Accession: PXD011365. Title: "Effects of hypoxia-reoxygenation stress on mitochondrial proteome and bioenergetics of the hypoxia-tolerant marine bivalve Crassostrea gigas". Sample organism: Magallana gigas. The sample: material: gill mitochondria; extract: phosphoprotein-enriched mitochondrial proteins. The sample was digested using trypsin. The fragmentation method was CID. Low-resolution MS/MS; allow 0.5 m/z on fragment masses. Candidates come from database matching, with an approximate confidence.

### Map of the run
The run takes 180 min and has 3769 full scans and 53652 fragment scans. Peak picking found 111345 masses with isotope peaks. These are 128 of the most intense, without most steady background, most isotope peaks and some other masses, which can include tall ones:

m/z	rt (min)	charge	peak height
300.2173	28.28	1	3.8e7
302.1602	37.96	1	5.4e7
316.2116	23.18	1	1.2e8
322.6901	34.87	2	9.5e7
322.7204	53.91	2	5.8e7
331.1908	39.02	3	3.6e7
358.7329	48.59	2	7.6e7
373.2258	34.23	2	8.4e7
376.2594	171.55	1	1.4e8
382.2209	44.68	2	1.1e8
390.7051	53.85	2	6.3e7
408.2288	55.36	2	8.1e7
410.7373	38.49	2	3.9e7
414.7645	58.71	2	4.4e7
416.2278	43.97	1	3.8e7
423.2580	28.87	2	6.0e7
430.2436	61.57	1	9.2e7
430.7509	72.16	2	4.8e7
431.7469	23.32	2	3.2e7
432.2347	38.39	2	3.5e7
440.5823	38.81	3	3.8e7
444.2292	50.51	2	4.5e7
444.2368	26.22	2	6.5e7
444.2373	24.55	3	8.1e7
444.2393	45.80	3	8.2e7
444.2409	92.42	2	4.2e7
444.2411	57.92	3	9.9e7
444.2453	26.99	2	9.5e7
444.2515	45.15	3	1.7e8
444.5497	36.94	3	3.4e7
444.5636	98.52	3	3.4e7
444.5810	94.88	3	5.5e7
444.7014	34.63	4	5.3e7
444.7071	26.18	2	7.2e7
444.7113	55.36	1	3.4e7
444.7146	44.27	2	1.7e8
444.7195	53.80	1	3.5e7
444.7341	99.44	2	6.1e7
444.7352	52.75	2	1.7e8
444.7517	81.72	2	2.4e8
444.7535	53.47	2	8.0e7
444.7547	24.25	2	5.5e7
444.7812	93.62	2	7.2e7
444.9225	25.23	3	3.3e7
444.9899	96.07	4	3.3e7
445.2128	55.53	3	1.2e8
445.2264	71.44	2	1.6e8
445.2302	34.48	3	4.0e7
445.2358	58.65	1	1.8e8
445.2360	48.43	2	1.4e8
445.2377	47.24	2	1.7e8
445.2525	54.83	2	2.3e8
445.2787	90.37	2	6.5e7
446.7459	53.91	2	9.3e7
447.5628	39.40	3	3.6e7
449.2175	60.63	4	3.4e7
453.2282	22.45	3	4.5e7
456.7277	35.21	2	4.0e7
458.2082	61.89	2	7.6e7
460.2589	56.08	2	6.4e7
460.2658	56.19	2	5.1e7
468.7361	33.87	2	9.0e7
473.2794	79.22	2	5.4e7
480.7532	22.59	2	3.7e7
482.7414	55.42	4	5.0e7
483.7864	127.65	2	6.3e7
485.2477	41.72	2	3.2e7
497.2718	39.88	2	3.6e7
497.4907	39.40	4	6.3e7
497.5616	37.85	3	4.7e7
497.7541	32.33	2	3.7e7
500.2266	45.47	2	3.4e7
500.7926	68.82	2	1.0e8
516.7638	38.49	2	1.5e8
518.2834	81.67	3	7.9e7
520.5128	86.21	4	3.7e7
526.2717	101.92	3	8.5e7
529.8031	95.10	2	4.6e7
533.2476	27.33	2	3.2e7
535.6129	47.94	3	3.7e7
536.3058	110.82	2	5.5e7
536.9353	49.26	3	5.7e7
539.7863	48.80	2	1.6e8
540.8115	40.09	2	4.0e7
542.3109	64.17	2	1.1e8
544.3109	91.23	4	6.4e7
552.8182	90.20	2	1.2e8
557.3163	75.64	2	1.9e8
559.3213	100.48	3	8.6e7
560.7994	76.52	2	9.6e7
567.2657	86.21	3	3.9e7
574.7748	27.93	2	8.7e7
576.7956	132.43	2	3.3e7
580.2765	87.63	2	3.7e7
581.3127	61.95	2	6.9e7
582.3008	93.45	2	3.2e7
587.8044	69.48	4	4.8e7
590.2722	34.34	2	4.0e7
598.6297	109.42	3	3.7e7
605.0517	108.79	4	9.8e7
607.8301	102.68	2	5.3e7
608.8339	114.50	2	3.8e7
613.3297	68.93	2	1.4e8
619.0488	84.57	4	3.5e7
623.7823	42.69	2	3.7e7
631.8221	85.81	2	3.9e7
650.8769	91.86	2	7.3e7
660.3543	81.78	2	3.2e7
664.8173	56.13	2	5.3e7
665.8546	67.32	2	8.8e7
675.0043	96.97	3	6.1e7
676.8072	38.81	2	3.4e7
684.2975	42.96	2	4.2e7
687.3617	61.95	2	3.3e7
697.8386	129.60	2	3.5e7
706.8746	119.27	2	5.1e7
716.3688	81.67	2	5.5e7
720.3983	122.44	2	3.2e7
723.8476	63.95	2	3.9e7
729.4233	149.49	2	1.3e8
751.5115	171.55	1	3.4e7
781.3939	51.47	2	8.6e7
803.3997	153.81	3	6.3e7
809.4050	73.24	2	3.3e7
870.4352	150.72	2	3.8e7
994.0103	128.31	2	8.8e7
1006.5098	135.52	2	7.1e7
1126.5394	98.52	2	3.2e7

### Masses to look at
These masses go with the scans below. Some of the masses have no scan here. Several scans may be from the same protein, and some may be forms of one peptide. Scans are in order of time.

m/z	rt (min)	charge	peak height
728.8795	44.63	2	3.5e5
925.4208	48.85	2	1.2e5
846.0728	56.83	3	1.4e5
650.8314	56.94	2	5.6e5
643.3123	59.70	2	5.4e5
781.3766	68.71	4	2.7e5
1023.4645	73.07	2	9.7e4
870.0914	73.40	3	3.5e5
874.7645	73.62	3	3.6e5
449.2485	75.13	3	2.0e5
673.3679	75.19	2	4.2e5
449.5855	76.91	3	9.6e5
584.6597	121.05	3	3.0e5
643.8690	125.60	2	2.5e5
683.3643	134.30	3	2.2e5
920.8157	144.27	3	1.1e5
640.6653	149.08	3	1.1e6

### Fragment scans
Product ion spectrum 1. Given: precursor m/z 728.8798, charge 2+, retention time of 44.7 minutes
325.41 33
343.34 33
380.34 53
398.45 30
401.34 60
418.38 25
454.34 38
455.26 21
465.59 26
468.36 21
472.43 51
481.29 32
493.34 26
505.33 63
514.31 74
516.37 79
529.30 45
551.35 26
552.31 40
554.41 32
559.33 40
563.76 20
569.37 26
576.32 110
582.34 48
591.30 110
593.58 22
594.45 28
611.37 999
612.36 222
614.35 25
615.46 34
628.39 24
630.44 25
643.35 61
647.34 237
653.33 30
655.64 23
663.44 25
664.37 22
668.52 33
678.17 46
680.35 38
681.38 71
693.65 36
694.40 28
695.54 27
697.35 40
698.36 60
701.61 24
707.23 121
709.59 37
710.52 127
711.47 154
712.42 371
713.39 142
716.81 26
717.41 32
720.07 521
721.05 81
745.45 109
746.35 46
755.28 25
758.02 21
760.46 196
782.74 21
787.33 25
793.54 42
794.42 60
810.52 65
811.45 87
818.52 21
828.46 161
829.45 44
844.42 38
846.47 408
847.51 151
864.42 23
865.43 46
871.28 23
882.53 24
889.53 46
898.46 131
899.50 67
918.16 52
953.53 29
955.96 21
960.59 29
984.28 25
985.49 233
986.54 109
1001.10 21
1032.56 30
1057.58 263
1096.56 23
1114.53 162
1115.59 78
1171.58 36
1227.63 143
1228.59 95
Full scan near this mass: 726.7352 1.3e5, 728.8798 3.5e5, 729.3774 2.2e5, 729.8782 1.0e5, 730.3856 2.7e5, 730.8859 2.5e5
Peptide call: TKIESWTPPQNR
Conf.: 0.99
From: NADH dehydrogenase [ubiquinone] 1 alpha subcomplex subunit 12 (CGI_10012715, K1QUC2, Magallana gigas)
What each peak is: y4 514.31 | y5 611.37 | y6 712.42 | y7 898.46 | y8 985.49 | y9 1114.53 | y10 1227.63 | b3 343.34 | b5 559.33 | b6 745.45 | b7 846.47 | y6-18 694.40 | y9-18 1096.56 | b4-18 454.34 | b7-18 828.46 | precursor-18^2 720.07 | y5 isotope 612.36 | y6 isotope 713.39 | b6 isotope 746.35 | b7 isotope 847.51 | y7 isotope 899.50 | y8 isotope 986.54 | y9 isotope 1115.59 | y10 isotope 1228.59

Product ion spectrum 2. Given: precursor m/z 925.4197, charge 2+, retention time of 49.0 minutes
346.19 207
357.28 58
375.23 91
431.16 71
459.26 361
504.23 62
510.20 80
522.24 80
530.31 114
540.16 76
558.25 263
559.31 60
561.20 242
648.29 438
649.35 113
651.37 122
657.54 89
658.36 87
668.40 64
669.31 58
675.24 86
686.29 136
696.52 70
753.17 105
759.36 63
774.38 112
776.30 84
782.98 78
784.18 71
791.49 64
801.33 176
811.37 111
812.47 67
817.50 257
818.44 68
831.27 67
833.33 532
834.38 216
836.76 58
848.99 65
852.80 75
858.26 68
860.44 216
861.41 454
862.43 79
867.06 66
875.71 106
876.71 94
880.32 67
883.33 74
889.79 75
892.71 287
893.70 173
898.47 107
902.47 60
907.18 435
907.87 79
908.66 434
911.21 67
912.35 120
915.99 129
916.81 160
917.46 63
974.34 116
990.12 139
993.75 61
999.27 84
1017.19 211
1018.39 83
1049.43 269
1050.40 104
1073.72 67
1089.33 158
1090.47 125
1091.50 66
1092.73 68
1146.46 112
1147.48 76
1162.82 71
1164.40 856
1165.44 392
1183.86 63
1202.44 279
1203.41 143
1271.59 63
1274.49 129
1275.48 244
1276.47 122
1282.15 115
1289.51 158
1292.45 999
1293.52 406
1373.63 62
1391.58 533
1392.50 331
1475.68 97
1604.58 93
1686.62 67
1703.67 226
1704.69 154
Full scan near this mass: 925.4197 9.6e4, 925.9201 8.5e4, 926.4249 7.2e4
Peptide call: TDEIVQDESGQSGEEVK
Conf.: 0.99
From: Small ribosomal subunit protein bS16m (CGI_10023161, K1R9V2, Magallana gigas)
What each peak is: y3 375.23 | y4 504.23 | y5 561.20 | y6 648.29 | y7 776.30 | y8 833.33 | y10 1049.43 | y11 1164.40 | y12 1292.45 | y13 1391.58 | y15^2 817.50 | b3 346.19 | b4 459.26 | b5 558.25 | b6 686.29 | b7 801.33 | b11 1202.44 | b12 1289.51 | b14 1475.68 | b15 1604.58 | b16 1703.67 | y3-18 357.28 | y7-17 759.36 | y11-18 1146.46 | y12-18 1274.49 | y12-17 1275.48 | y13-18 1373.63 | b5-18 540.16 | b6-18 668.40 | b8-18 912.35 | b12-18 1271.59 | b16-17 1686.62 | a4 431.16 | a5 530.31 | b5 isotope 559.31 | y6 isotope 649.35 | y8 isotope 834.38 | y10 isotope 1050.40 | y11 isotope 1165.44 | b11 isotope 1203.41 | y12-17 isotope 1276.47 | y12 isotope 1293.52 | y13 isotope 1392.50 | b16 isotope 1704.69

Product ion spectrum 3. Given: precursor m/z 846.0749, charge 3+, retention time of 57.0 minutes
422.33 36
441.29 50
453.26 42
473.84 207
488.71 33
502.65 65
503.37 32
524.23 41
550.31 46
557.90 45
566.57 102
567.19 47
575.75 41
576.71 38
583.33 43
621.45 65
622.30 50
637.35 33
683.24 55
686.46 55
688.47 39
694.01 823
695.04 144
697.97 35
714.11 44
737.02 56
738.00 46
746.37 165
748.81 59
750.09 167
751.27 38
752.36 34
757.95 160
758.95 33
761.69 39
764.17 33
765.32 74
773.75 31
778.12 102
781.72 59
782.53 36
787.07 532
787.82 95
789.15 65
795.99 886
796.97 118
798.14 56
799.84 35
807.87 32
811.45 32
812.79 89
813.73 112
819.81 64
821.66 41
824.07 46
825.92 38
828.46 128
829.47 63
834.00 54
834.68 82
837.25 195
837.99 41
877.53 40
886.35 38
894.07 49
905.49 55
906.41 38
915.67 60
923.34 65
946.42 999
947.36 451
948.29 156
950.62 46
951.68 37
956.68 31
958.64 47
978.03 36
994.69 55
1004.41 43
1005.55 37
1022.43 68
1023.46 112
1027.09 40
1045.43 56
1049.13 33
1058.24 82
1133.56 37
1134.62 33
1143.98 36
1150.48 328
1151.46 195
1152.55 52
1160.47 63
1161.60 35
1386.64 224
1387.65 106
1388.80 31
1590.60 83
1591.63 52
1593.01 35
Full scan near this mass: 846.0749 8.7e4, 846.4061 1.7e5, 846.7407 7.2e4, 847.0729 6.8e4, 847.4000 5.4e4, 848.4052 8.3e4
Peptide call: LHEEQGAGTVQPEDVPVEAQC(pam)TK
Conf.: 0.75
From: Uncharacterized protein (A0A8W8LLD9, Magallana gigas), if the peptide is right
What each peak is: y4 550.31 | y6 750.09 | y8 946.42 | y8^2 473.84 | y9 1045.43 | y10 1160.47 | y12 1386.64 | y12^2 694.01 | y13^2 757.95 | y16^2 886.35 | b5 637.35 | b7 765.32 | b9 923.34 | b10 1022.43 | b11 1150.48 | b11^2 575.75 | b14^2 746.37 | b15 1590.60 | b15^2 795.99 | b20^2 1058.24 | b10-18 1004.41 | b15-18^2 787.07 | y6 isotope 751.27 | y8 isotope 947.36 | b11 isotope 1151.46 | y10 isotope 1161.60 | y12 isotope 1387.65 | b15 isotope 1591.63

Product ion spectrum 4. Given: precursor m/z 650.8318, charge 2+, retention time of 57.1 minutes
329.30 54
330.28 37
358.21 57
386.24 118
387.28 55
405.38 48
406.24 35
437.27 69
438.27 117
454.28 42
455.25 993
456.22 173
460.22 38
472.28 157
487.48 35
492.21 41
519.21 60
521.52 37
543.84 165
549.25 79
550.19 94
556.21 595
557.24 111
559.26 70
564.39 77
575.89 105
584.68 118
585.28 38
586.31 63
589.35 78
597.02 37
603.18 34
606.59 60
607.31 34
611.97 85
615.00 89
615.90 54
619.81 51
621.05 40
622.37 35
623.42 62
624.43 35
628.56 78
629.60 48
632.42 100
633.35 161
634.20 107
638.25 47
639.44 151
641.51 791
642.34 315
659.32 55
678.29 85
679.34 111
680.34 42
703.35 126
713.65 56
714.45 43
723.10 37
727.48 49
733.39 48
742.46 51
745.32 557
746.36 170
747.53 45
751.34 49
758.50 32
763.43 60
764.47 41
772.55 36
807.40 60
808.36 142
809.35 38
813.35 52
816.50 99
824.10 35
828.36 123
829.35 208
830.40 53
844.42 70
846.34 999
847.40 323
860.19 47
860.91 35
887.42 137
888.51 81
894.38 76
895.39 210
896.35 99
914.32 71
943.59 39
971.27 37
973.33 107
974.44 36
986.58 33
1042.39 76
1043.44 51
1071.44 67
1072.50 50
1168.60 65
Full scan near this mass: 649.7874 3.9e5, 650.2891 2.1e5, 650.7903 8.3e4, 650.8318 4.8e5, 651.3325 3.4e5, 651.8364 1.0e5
Relative to scan 1, the neutral mass is about 156.10 Da lighter. Recurring here: that scan's b5, b6 and b7. Shifted by that mass: that scan's y4 to 358.21 (y3 here), y6 to 556.21 (y5 here), y8 to 829.35 (y7 here), y10 to 1071.44 (y9 here).
Peptide call: TKIESWTPPQN
Conf.: 0.99
From: NADH dehydrogenase [ubiquinone] 1 alpha subcomplex subunit 12 (CGI_10012715, K1QUC2, Magallana gigas)
What each peak is: y3 358.21 | y5 556.21 | y7 829.35 | y9 1071.44 | b4 472.28 | b5 559.26 | b6 745.32 | b7 846.34 | b8 943.59 | b10 1168.60 | b4-18 454.28 | b7-18 828.36 | y4 or b4-17 455.25 | precursor-18^2 641.51 | y5 isotope 557.24 | b6 isotope 746.36 | y7 isotope 830.40 | b7 isotope 847.40 | y9 isotope 1072.50

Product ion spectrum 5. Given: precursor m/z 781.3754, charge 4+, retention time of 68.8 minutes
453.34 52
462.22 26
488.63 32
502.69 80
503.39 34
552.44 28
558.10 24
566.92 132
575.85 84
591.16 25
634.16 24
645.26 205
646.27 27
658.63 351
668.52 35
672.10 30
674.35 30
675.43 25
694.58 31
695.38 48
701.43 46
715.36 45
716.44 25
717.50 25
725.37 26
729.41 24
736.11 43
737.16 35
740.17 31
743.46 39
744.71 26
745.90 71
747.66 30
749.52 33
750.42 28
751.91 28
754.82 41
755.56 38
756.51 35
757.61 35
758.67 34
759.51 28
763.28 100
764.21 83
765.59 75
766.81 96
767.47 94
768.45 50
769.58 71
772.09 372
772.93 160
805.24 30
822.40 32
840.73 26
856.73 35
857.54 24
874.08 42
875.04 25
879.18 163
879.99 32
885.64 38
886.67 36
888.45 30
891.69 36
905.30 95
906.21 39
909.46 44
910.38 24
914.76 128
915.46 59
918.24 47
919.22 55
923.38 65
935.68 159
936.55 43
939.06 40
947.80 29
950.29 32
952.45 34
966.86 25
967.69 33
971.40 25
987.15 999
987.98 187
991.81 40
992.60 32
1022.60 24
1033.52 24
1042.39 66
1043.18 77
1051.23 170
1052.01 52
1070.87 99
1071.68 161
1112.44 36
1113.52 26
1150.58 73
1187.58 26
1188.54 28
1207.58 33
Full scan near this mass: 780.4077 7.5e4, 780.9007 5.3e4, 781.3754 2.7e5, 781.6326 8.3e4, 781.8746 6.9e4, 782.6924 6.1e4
Peptide call: LHEEQGAGTVQPEDVPVEAQC(cam)TKEE(me)ISK
Conf.: 0.35
Runners-up: LHEEQGAGTVQPEDVPVEAQC(cam)TKE(me)EISK, probability 0.35; LHEEQGAGTVQPEDVPVEAQC(cam)TK(me)EEISK, probability 0.10
Same sequence; the site is what is uncertain.
From: Uncharacterized protein (A0A8W8LLD9, Magallana gigas)
What each peak is for the first candidate: y10 1207.58 | y13^2 766.81 | y17^2 987.15 | y17^3 658.63 | y18^2 1051.23 | b8 822.40 | b9 923.38 | b10 1022.60 | b11 1150.58 | b11^2 575.85 | b9-18 905.30 | b9-18 isotope 906.21

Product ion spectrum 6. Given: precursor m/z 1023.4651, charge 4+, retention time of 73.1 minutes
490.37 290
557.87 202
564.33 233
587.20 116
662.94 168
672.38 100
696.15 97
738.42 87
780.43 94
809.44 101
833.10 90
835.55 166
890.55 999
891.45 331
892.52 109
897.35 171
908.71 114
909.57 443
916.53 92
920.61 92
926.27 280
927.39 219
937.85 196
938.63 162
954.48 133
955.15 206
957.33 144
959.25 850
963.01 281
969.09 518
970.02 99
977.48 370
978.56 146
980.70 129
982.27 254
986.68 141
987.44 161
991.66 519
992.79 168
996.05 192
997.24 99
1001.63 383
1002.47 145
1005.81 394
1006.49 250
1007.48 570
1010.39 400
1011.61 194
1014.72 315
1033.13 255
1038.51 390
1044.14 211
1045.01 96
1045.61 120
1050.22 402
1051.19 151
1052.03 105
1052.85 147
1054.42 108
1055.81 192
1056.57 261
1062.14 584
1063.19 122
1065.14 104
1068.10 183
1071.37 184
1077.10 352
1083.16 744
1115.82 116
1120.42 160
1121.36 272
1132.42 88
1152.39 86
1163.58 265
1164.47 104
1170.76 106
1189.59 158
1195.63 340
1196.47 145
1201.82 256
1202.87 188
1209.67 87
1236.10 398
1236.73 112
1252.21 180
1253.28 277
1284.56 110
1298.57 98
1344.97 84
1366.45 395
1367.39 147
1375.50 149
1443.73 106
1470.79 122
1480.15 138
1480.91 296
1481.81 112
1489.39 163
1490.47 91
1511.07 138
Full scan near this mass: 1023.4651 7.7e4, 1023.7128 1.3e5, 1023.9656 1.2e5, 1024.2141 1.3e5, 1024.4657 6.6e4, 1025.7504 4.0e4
Peptide call: unassigned

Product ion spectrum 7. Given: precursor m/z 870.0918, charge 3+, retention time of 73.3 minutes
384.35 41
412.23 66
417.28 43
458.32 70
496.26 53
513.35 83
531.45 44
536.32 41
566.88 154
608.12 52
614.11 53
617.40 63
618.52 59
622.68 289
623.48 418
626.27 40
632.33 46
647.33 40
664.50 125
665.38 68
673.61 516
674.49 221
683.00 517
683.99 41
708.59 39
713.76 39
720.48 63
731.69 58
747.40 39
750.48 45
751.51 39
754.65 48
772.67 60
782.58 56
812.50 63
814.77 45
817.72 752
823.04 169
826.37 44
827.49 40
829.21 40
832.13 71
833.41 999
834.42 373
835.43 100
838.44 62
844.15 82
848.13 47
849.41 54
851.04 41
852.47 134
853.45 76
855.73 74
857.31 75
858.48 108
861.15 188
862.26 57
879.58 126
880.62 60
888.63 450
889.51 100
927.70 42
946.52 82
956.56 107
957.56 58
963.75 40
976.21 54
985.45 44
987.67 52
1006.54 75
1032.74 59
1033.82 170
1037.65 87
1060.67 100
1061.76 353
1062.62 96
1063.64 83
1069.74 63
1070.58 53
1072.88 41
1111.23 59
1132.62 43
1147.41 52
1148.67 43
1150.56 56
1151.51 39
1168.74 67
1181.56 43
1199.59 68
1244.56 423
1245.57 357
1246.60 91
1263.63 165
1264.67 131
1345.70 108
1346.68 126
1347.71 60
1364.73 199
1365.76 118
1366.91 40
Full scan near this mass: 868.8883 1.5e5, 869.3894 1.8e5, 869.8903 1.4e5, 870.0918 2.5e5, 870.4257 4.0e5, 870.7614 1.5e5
Peptide call: LAALHEDQGAGSITPSNIPAEAGC(cam)TK
Conf.: 0.99
From: Uncharacterized protein (A0A8W8LLD9, Magallana gigas)
What each peak is: y5 536.32 | y8 833.41 | y9 946.52 | y10 1060.67 | y11 1147.41 | y12 1244.56 | y13 1345.70 | y13^2 673.61 | y20^2 987.67 | b7 750.48 | b10 1006.54 | b12 1150.56 | b13 1263.63 | b14 1364.73 | b14^2 683.00 | b18^2 888.63 | y6-18 647.33 | y13-18^2 664.50 | b6-18 617.40 | b14-18 1346.68 | b17-18^2 823.04 | b18-18^2 879.58 | y8 isotope 834.42 | b12 isotope 1151.51 | y12 isotope 1245.57 | b13 isotope 1264.67 | b14-18 isotope 1347.71 | b14 isotope 1365.76

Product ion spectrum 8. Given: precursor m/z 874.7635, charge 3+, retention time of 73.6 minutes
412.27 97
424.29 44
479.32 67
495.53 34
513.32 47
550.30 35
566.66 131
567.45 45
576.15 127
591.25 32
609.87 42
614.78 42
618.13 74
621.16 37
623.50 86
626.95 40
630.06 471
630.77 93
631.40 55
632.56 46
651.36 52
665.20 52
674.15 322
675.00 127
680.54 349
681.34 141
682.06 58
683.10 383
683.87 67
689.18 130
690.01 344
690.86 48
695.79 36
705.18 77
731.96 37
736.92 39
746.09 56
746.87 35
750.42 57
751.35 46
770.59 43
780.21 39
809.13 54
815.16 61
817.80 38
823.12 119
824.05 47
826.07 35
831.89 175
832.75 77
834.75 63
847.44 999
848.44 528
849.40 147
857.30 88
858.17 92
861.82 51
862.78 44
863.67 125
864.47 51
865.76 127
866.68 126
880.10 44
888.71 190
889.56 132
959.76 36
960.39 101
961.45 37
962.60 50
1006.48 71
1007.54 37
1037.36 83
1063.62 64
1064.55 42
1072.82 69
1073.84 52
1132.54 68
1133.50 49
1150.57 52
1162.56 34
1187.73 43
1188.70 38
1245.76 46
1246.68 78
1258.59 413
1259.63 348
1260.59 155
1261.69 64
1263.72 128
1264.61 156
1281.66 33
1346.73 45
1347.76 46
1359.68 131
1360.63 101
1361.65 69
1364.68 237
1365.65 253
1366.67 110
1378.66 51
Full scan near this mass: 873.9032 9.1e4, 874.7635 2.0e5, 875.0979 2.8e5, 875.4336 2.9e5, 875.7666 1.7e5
Peptide call: LAALHEDQGAGSITPSNIPAEAGC(pam)TK
Conf.: 0.35
From: Uncharacterized protein (A0A8W8LLD9, Magallana gigas), if the peptide is right
What each peak is: y4 479.32 | y5 550.30 | y8 847.44 | y9 960.39 | y12 1258.59 | y12^2 630.06 | y13 1359.68 | y13^2 680.54 | y14^2 736.92 | b10 1006.48 | b12 1150.57 | b13 1263.72 | b14 1364.68 | b14^2 683.10 | b17^2 831.89 | b18^2 888.71 | b21^2 1037.36 | b12-18 1132.54 | b13-18^2 623.50 | b14-18 1346.73 | b14-18^2 674.15 | b17-18^2 823.12 | y8 isotope 848.44 | y9 isotope 961.45 | b10 isotope 1007.54 | y12 isotope 1259.63 | y13 isotope 1360.63 | b14 isotope 1365.65

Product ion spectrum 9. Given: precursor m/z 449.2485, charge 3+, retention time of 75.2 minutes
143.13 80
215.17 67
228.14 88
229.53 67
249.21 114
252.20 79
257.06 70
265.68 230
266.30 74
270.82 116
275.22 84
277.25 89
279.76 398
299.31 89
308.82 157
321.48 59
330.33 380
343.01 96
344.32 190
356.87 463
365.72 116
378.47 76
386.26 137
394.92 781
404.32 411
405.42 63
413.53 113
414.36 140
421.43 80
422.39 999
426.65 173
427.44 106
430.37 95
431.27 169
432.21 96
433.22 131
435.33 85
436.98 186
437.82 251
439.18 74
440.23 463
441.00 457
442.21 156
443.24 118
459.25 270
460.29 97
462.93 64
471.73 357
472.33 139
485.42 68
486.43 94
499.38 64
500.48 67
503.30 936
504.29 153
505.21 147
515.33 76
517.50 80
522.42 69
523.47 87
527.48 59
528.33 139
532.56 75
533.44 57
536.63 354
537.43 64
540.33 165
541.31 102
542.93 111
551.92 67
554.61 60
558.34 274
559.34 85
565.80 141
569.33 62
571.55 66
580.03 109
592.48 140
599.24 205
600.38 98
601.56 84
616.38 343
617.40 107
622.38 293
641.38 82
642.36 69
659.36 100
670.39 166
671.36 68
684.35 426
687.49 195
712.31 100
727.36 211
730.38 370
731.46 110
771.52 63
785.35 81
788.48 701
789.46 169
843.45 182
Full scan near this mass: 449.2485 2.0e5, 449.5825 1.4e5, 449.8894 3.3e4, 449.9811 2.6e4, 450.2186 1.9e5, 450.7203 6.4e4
Peptide call: SGVNTVTALVEQK
Conf.: 0.99
From: 60S ribosomal protein L7a (CGI_10022058, K1QL67, Magallana gigas)
What each peak is: y2 275.22 | y3 404.32 | y4 503.30 | y4^2 252.20 | y5 616.38 | y6 687.49 | y6^2 344.32 | y7 788.48 | y7^2 394.92 | y10^2 551.92 | b5 459.25 | b6 558.34 | b6^2 279.76 | b7 659.36 | b7^2 330.33 | b8 730.38 | b8^2 365.72 | b9 843.45 | b9^2 422.39 | b10^2 471.73 | b11^2 536.63 | b6-18 540.33 | b7-18 641.38 | b8-18^2 356.87 | b10-18^2 462.93 | a5 431.27 | y3 isotope 405.42 | b5 isotope 460.29 | y4 isotope 504.29 | b6 isotope 559.34 | y5 isotope 617.40 | b8 isotope 731.46 | y7 isotope 789.46

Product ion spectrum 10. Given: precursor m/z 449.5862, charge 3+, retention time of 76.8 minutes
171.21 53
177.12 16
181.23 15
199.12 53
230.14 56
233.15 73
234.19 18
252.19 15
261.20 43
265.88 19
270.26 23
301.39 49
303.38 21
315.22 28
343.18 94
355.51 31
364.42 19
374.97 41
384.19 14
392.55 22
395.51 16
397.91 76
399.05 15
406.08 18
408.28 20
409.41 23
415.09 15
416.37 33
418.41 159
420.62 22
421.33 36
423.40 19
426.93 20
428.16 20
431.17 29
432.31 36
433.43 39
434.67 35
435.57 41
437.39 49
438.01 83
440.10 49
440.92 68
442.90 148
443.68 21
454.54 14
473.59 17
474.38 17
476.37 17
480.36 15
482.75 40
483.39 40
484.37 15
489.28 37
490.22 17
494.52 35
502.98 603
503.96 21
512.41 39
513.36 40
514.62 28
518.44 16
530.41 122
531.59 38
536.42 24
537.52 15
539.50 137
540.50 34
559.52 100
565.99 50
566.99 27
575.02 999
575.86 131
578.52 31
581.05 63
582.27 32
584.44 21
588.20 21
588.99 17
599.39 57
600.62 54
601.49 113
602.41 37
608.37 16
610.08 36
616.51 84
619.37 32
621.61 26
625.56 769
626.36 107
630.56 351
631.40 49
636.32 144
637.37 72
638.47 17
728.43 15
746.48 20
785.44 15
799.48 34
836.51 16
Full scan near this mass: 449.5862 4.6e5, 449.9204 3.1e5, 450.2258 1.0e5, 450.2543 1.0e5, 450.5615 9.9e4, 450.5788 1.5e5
Peptide call: PTALESFANLRK
Conf.: 0.99
From: NADH dehydrogenase [ubiquinone] 1 alpha subcomplex subunit 12 (CGI_10012715, K1QUC2, Magallana gigas)
What each peak is: y2 303.38 | y3 416.37 | y4 530.41 | y5 601.49 | y7^2 418.41 | y9^2 539.50 | y10^2 575.02 | y11^2 625.56 | b2 199.12 | b3 270.26 | b6 599.39 | b7 746.48 | y11-18^2 616.51 | a2 171.21 | y4 isotope 531.59 | y5 isotope 602.41

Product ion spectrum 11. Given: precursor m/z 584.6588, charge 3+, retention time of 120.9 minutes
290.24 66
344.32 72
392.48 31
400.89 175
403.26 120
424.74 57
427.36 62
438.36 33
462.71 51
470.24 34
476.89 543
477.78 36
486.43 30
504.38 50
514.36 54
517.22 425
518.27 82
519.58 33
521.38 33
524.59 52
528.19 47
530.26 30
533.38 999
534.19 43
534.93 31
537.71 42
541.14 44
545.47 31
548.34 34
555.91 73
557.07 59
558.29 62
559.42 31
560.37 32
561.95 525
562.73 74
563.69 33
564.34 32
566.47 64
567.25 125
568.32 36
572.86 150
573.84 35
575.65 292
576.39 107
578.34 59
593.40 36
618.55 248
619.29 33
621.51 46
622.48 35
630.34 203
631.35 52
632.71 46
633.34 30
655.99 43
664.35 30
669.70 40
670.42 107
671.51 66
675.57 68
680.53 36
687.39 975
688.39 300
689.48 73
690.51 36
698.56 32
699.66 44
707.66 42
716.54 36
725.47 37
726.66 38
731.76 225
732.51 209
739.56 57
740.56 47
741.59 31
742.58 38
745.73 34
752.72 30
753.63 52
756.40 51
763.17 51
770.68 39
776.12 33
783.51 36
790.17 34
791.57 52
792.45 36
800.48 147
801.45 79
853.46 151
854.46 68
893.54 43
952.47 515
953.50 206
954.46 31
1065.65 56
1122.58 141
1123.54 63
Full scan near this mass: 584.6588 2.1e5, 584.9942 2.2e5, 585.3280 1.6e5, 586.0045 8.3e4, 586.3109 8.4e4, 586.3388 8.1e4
Peptide call: LPNLTGEQVLGLNLDR
Conf.: 0.99
From: Small ribosomal subunit protein bS16m (CGI_10023161, K1R9V2, Magallana gigas)
What each peak is: y3 403.26 | y4 517.22 | y5 630.34 | y6 687.39 | y7 800.48 | y7^2 400.89 | b4 438.36 | b7 725.47 | b8 853.46 | b9 952.47 | b9^2 476.89 | b10 1065.65 | b10^2 533.38 | b11 1122.58 | b11^2 561.95 | b12^2 618.55 | b14^2 731.76 | y6-17 670.42 | y4 isotope 518.27 | y5 isotope 631.35 | y6 isotope 688.39 | y7 isotope 801.45 | b8 isotope 854.46 | b9 isotope 953.50 | b11 isotope 1123.54

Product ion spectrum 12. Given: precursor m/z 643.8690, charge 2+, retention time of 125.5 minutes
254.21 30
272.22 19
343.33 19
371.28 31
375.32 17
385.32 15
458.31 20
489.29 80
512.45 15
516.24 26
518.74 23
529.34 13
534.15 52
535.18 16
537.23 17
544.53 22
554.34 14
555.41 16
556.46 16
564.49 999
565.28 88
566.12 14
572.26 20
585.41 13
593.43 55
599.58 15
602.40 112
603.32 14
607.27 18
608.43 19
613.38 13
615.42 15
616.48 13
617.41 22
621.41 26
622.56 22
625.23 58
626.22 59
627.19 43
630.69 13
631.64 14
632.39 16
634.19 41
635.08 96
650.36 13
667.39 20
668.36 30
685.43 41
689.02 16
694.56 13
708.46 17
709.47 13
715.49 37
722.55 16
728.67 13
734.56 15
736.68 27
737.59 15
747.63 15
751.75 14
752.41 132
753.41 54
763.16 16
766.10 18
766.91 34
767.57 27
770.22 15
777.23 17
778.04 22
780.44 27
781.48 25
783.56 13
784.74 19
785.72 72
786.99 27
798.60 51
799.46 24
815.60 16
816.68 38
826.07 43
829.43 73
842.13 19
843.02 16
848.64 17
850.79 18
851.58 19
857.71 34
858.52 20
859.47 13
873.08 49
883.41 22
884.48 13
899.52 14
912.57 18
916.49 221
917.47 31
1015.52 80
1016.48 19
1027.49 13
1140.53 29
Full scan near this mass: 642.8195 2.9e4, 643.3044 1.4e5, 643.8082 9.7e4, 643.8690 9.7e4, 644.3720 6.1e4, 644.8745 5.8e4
Peptide call: ASIVSNIINDLK
Conf.: 0.99
From: Uncharacterized protein (A0A8W8LLD9, Magallana gigas)
What each peak is: y4 489.29 | y5 602.40 | y6 715.49 | y7 829.43 | y8 916.49 | y9 1015.52 | y10^2 564.49 | b4 371.28 | b6 572.26 | b7 685.43 | b8 798.60 | b11 1140.53 | b3-18 254.21 | b7-18 667.39 | b7-17 668.36 | b8-18 780.44 | precursor-18^2 635.08 | y5 isotope 603.32 | b8 isotope 799.46 | y8 isotope 917.47 | y9 isotope 1016.48

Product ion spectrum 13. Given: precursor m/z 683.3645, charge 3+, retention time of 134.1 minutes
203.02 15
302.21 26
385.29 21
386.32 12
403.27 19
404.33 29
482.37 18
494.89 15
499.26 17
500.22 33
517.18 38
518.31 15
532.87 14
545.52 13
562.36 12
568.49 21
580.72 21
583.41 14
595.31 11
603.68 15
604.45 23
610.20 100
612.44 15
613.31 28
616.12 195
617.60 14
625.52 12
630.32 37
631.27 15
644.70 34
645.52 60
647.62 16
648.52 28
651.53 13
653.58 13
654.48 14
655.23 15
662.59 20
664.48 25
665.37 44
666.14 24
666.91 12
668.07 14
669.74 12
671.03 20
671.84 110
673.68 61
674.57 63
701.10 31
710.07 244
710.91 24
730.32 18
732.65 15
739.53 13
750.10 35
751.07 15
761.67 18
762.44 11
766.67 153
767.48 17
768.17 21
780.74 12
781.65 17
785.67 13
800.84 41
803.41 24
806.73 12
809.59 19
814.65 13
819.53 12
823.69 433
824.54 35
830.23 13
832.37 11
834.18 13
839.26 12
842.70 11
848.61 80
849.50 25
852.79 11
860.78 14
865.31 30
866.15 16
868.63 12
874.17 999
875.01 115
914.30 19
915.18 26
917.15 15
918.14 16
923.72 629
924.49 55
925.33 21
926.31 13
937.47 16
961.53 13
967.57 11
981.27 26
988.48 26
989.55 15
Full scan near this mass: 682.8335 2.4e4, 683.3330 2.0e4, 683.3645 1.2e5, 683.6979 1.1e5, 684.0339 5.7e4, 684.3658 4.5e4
Peptide call: SDVTNLEEALSESITIAKK
Conf.: 0.99
From: a variant or close relative of Small ribosomal subunit protein bS16m (CGI_10023161, K1R9V2, Magallana gigas)
What each peak is: y13^2 710.07 | y14^2 766.67 | y15^2 823.69 | y16^2 874.17 | y17^2 923.72 | y17^3 616.12 | y18^2 981.27 | b3 302.21 | b5 517.18 | b6 630.32 | y17-18^3 610.20 | b5-17 500.22 | b6-17 613.31 | b5 isotope 518.31 | b6 isotope 631.27

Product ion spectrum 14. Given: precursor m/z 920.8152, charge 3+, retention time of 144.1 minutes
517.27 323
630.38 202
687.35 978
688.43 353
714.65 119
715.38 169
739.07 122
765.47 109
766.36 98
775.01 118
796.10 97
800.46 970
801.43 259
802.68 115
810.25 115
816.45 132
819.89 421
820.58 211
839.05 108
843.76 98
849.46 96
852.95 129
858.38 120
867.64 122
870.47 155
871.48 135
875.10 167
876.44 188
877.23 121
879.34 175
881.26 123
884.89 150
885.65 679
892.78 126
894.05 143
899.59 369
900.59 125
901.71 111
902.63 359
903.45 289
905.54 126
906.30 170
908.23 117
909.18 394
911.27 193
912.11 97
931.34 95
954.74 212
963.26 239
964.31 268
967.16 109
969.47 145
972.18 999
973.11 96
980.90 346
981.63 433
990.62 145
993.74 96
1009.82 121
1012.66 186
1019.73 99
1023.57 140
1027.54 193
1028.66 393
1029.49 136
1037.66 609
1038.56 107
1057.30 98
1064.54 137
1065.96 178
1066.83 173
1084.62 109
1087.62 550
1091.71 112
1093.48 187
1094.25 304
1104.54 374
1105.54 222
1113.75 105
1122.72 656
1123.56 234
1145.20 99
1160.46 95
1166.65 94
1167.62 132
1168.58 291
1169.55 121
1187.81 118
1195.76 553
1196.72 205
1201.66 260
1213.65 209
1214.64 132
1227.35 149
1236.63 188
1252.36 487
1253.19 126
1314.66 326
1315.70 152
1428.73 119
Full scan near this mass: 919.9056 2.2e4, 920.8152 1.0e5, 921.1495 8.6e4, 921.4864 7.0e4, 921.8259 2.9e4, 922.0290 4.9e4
Relative to scan 11, the neutral mass is about 1008.47 Da heavier. The peaks in common include scan 11's y4, y5, y6 and y7. Moved by the same mass, divided by the ion's charge: that scan's b9^2 to 980.90 (b17^2 here), b10^2 to 1037.66 (b18^2 here), b11^2 to 1065.96 (b19^2 here), b12^2 to 1122.72 (b20^2 here).
Peptide call: EQLGFYDRLPNLTGEQVLGLNLDR
Conf.: 0.99
From: Small ribosomal subunit protein bS16m (CGI_10023161, K1R9V2, Magallana gigas)
What each peak is: y4 517.27 | y5 630.38 | y6 687.35 | y7 800.46 | y8 899.59 | y9 1027.54 | y11 1213.65 | y12 1314.66 | y15^2 819.89 | y16^2 876.44 | y17^2 954.74 | y19^2 1093.48 | y21^2 1195.76 | y22^2 1252.36 | b17^2 980.90 | b18^2 1037.66 | b19^2 1065.96 | b20^2 1122.72 | b9-18 1104.54 | b12-18 1428.73 | b17-18^2 972.18 | b18-18^2 1028.66 | b15^2 or y16-18^2 867.64 | y6 isotope 688.43 | y7 isotope 801.43 | y8 isotope 900.59 | y11 isotope 1214.64 | y12 isotope 1315.70

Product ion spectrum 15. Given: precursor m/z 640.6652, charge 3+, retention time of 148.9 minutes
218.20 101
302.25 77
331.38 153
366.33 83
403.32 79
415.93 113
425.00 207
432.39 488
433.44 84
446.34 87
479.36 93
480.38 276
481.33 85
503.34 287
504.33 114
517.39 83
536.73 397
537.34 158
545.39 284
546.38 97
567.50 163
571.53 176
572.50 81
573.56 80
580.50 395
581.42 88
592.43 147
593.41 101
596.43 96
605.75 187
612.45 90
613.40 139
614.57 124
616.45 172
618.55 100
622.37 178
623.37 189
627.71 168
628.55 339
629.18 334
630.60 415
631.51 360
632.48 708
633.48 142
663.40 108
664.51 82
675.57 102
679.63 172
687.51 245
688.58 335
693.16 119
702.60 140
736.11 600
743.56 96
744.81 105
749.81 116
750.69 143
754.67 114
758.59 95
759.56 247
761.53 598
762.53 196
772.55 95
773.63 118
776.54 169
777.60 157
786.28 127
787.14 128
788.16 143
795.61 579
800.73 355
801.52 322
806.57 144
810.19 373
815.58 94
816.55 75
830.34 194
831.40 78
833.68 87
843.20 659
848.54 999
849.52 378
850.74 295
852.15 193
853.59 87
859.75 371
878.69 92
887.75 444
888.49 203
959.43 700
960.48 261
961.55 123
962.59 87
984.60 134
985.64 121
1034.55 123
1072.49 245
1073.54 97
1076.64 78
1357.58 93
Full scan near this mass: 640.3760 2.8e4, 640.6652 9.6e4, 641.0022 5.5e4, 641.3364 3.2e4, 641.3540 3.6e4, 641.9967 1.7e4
Relative to scan 13, the neutral mass is about 128.10 Da lighter. Shared peaks include that scan's b3. Moved by the same mass, divided by the ion's charge: that scan's y14^2 to 702.60 (y13^2 here), y16^2 to 810.19 (y15^2 here), y17^2 to 859.75 (y16^2 here).
Peptide call: SDVTNLEEALSESITIAK
Conf.: 0.99
From: a variant or close relative of Small ribosomal subunit protein bS16m (CGI_10023161, K1R9V2, Magallana gigas)
What each peak is: y2 218.20 | y3 331.38 | y4 432.39 | y5 545.39 | y6 632.48 | y7 761.53 | y8 848.54 | y8^2 425.00 | y13^2 702.60 | y15^2 810.19 | y16^2 859.75 | b3 302.25 | b4 403.32 | b8 888.49 | b9 959.43 | b9^2 480.38 | b10 1072.49 | b10^2 536.73 | b11^2 580.50 | b13^2 688.58 | b15^2 795.61 | b16^2 852.15 | b17^2 887.75 | b6-17 613.40 | b11-18^2 571.53 | b14-18^2 736.11 | b16-18^2 843.20 | b17-18^2 878.69 | y14^2 or b7 759.56 | y4 isotope 433.44 | y5 isotope 546.38 | y6 isotope 633.48 | y7 isotope 762.53 | y8 isotope 849.52 | b9 isotope 960.48 | b10 isotope 1073.54

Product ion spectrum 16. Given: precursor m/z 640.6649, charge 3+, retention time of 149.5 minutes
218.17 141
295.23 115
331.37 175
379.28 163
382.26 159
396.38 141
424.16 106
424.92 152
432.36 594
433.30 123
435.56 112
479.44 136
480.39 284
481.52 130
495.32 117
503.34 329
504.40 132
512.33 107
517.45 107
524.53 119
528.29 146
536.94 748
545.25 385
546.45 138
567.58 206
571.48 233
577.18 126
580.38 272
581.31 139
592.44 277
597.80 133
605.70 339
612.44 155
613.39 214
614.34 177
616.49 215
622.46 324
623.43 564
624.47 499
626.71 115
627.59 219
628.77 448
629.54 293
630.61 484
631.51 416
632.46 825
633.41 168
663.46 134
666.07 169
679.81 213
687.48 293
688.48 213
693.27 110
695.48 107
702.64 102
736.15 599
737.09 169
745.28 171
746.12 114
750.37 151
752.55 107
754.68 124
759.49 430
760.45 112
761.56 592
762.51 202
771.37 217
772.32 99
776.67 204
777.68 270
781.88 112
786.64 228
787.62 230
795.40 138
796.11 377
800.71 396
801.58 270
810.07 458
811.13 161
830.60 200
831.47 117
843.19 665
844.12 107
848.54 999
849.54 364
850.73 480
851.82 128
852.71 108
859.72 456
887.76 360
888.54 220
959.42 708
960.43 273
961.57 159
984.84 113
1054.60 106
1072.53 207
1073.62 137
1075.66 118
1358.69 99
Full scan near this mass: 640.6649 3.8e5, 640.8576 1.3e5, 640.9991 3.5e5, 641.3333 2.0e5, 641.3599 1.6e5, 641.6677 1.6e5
The same precursor as scan 15. Recurring here: scan 15's y4, y5, y6, y7, y8, y13^2, y15^2 and y16^2.
Peptide call: SDVTNLEEALSESITIAK
Conf.: 0.99
From: a variant or close relative of Small ribosomal subunit protein bS16m (CGI_10023161, K1R9V2, Magallana gigas)
What each peak is: y2 218.17 | y3 331.37 | y4 432.36 | y5 545.25 | y6 632.46 | y7 761.56 | y8 848.54 | y13^2 702.64 | y15^2 810.07 | y16^2 859.72 | b6 630.61 | b9 959.42 | b9^2 480.39 | b10 1072.53 | b10^2 536.94 | b11^2 580.38 | b15^2 795.40 | b17^2 887.76 | b6-18 612.44 | b6-17 613.39 | b14-18^2 736.15 | b16-18^2 843.19 | b7 or y14^2 759.49 | y4 isotope 433.30 | y5 isotope 546.45 | y6 isotope 633.41 | y7 isotope 762.51 | y8 isotope 849.54 | b9 isotope 960.43 | b10 isotope 1073.62

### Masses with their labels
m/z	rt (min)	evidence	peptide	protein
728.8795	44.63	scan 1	TKIESWTPPQNR	NADH dehydrogenase [ubiquinone] 1 alpha subcomplex subunit 12 (K1QUC2)
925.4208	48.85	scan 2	TDEIVQDESGQSGEEVK	Small ribosomal subunit protein bS16m (K1R9V2)
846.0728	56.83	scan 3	LHEEQGAGTVQPEDVPVEAQC(pam)TK (uncertain)	Uncharacterized protein (A0A8W8LLD9), if the peptide is right
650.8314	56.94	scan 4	TKIESWTPPQN	NADH dehydrogenase [ubiquinone] 1 alpha subcomplex subunit 12 (K1QUC2)
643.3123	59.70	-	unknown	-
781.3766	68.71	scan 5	LHEEQGAGTVQPEDVPVEAQC(cam)TKEE(me)ISK (site uncertain)	Uncharacterized protein (A0A8W8LLD9)
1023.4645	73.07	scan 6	unknown	-
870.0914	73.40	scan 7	LAALHEDQGAGSITPSNIPAEAGC(cam)TK	Uncharacterized protein (A0A8W8LLD9)
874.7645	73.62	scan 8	LAALHEDQGAGSITPSNIPAEAGC(pam)TK (only a guess)	Uncharacterized protein (A0A8W8LLD9), if the peptide is right
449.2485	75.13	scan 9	SGVNTVTALVEQK	60S ribosomal protein L7a (K1QL67)
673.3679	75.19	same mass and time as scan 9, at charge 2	SGVNTVTALVEQK	60S ribosomal protein L7a (K1QL67)
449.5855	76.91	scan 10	PTALESFANLRK	NADH dehydrogenase [ubiquinone] 1 alpha subcomplex subunit 12 (K1QUC2)
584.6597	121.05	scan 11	LPNLTGEQVLGLNLDR	Small ribosomal subunit protein bS16m (K1R9V2)
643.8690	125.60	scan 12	ASIVSNIINDLK	Uncharacterized protein (A0A8W8LLD9)
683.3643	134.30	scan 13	SDVTNLEEALSESITIAKK	a variant or close relative of Small ribosomal subunit protein bS16m (K1R9V2)
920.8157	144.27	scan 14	EQLGFYDRLPNLTGEQVLGLNLDR	Small ribosomal subunit protein bS16m (K1R9V2)
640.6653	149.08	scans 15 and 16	SDVTNLEEALSESITIAK	a variant or close relative of Small ribosomal subunit protein bS16m (K1R9V2)

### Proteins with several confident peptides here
- Scans 1, 4 and 10: 3 peptides of NADH dehydrogenase [ubiquinone] 1 alpha subcomplex subunit 12 (CGI_10012715, K1QUC2, Magallana gigas). These scans cover residues 23-34 and 148-159 of its 159 residues.
- Scans 2, 11, 13, 14, 15 and 16: 5 peptides of Small ribosomal subunit protein bS16m (CGI_10023161, K1R9V2, Magallana gigas) or of its close relatives.
- Scans 5, 7 and 12: 3 peptides of Uncharacterized protein (A0A8W8LLD9, Magallana gigas). These scans cover residues 48-59, 262-289 and 420-445 of its 532 residues. Scans 3 and 8 may belong here too.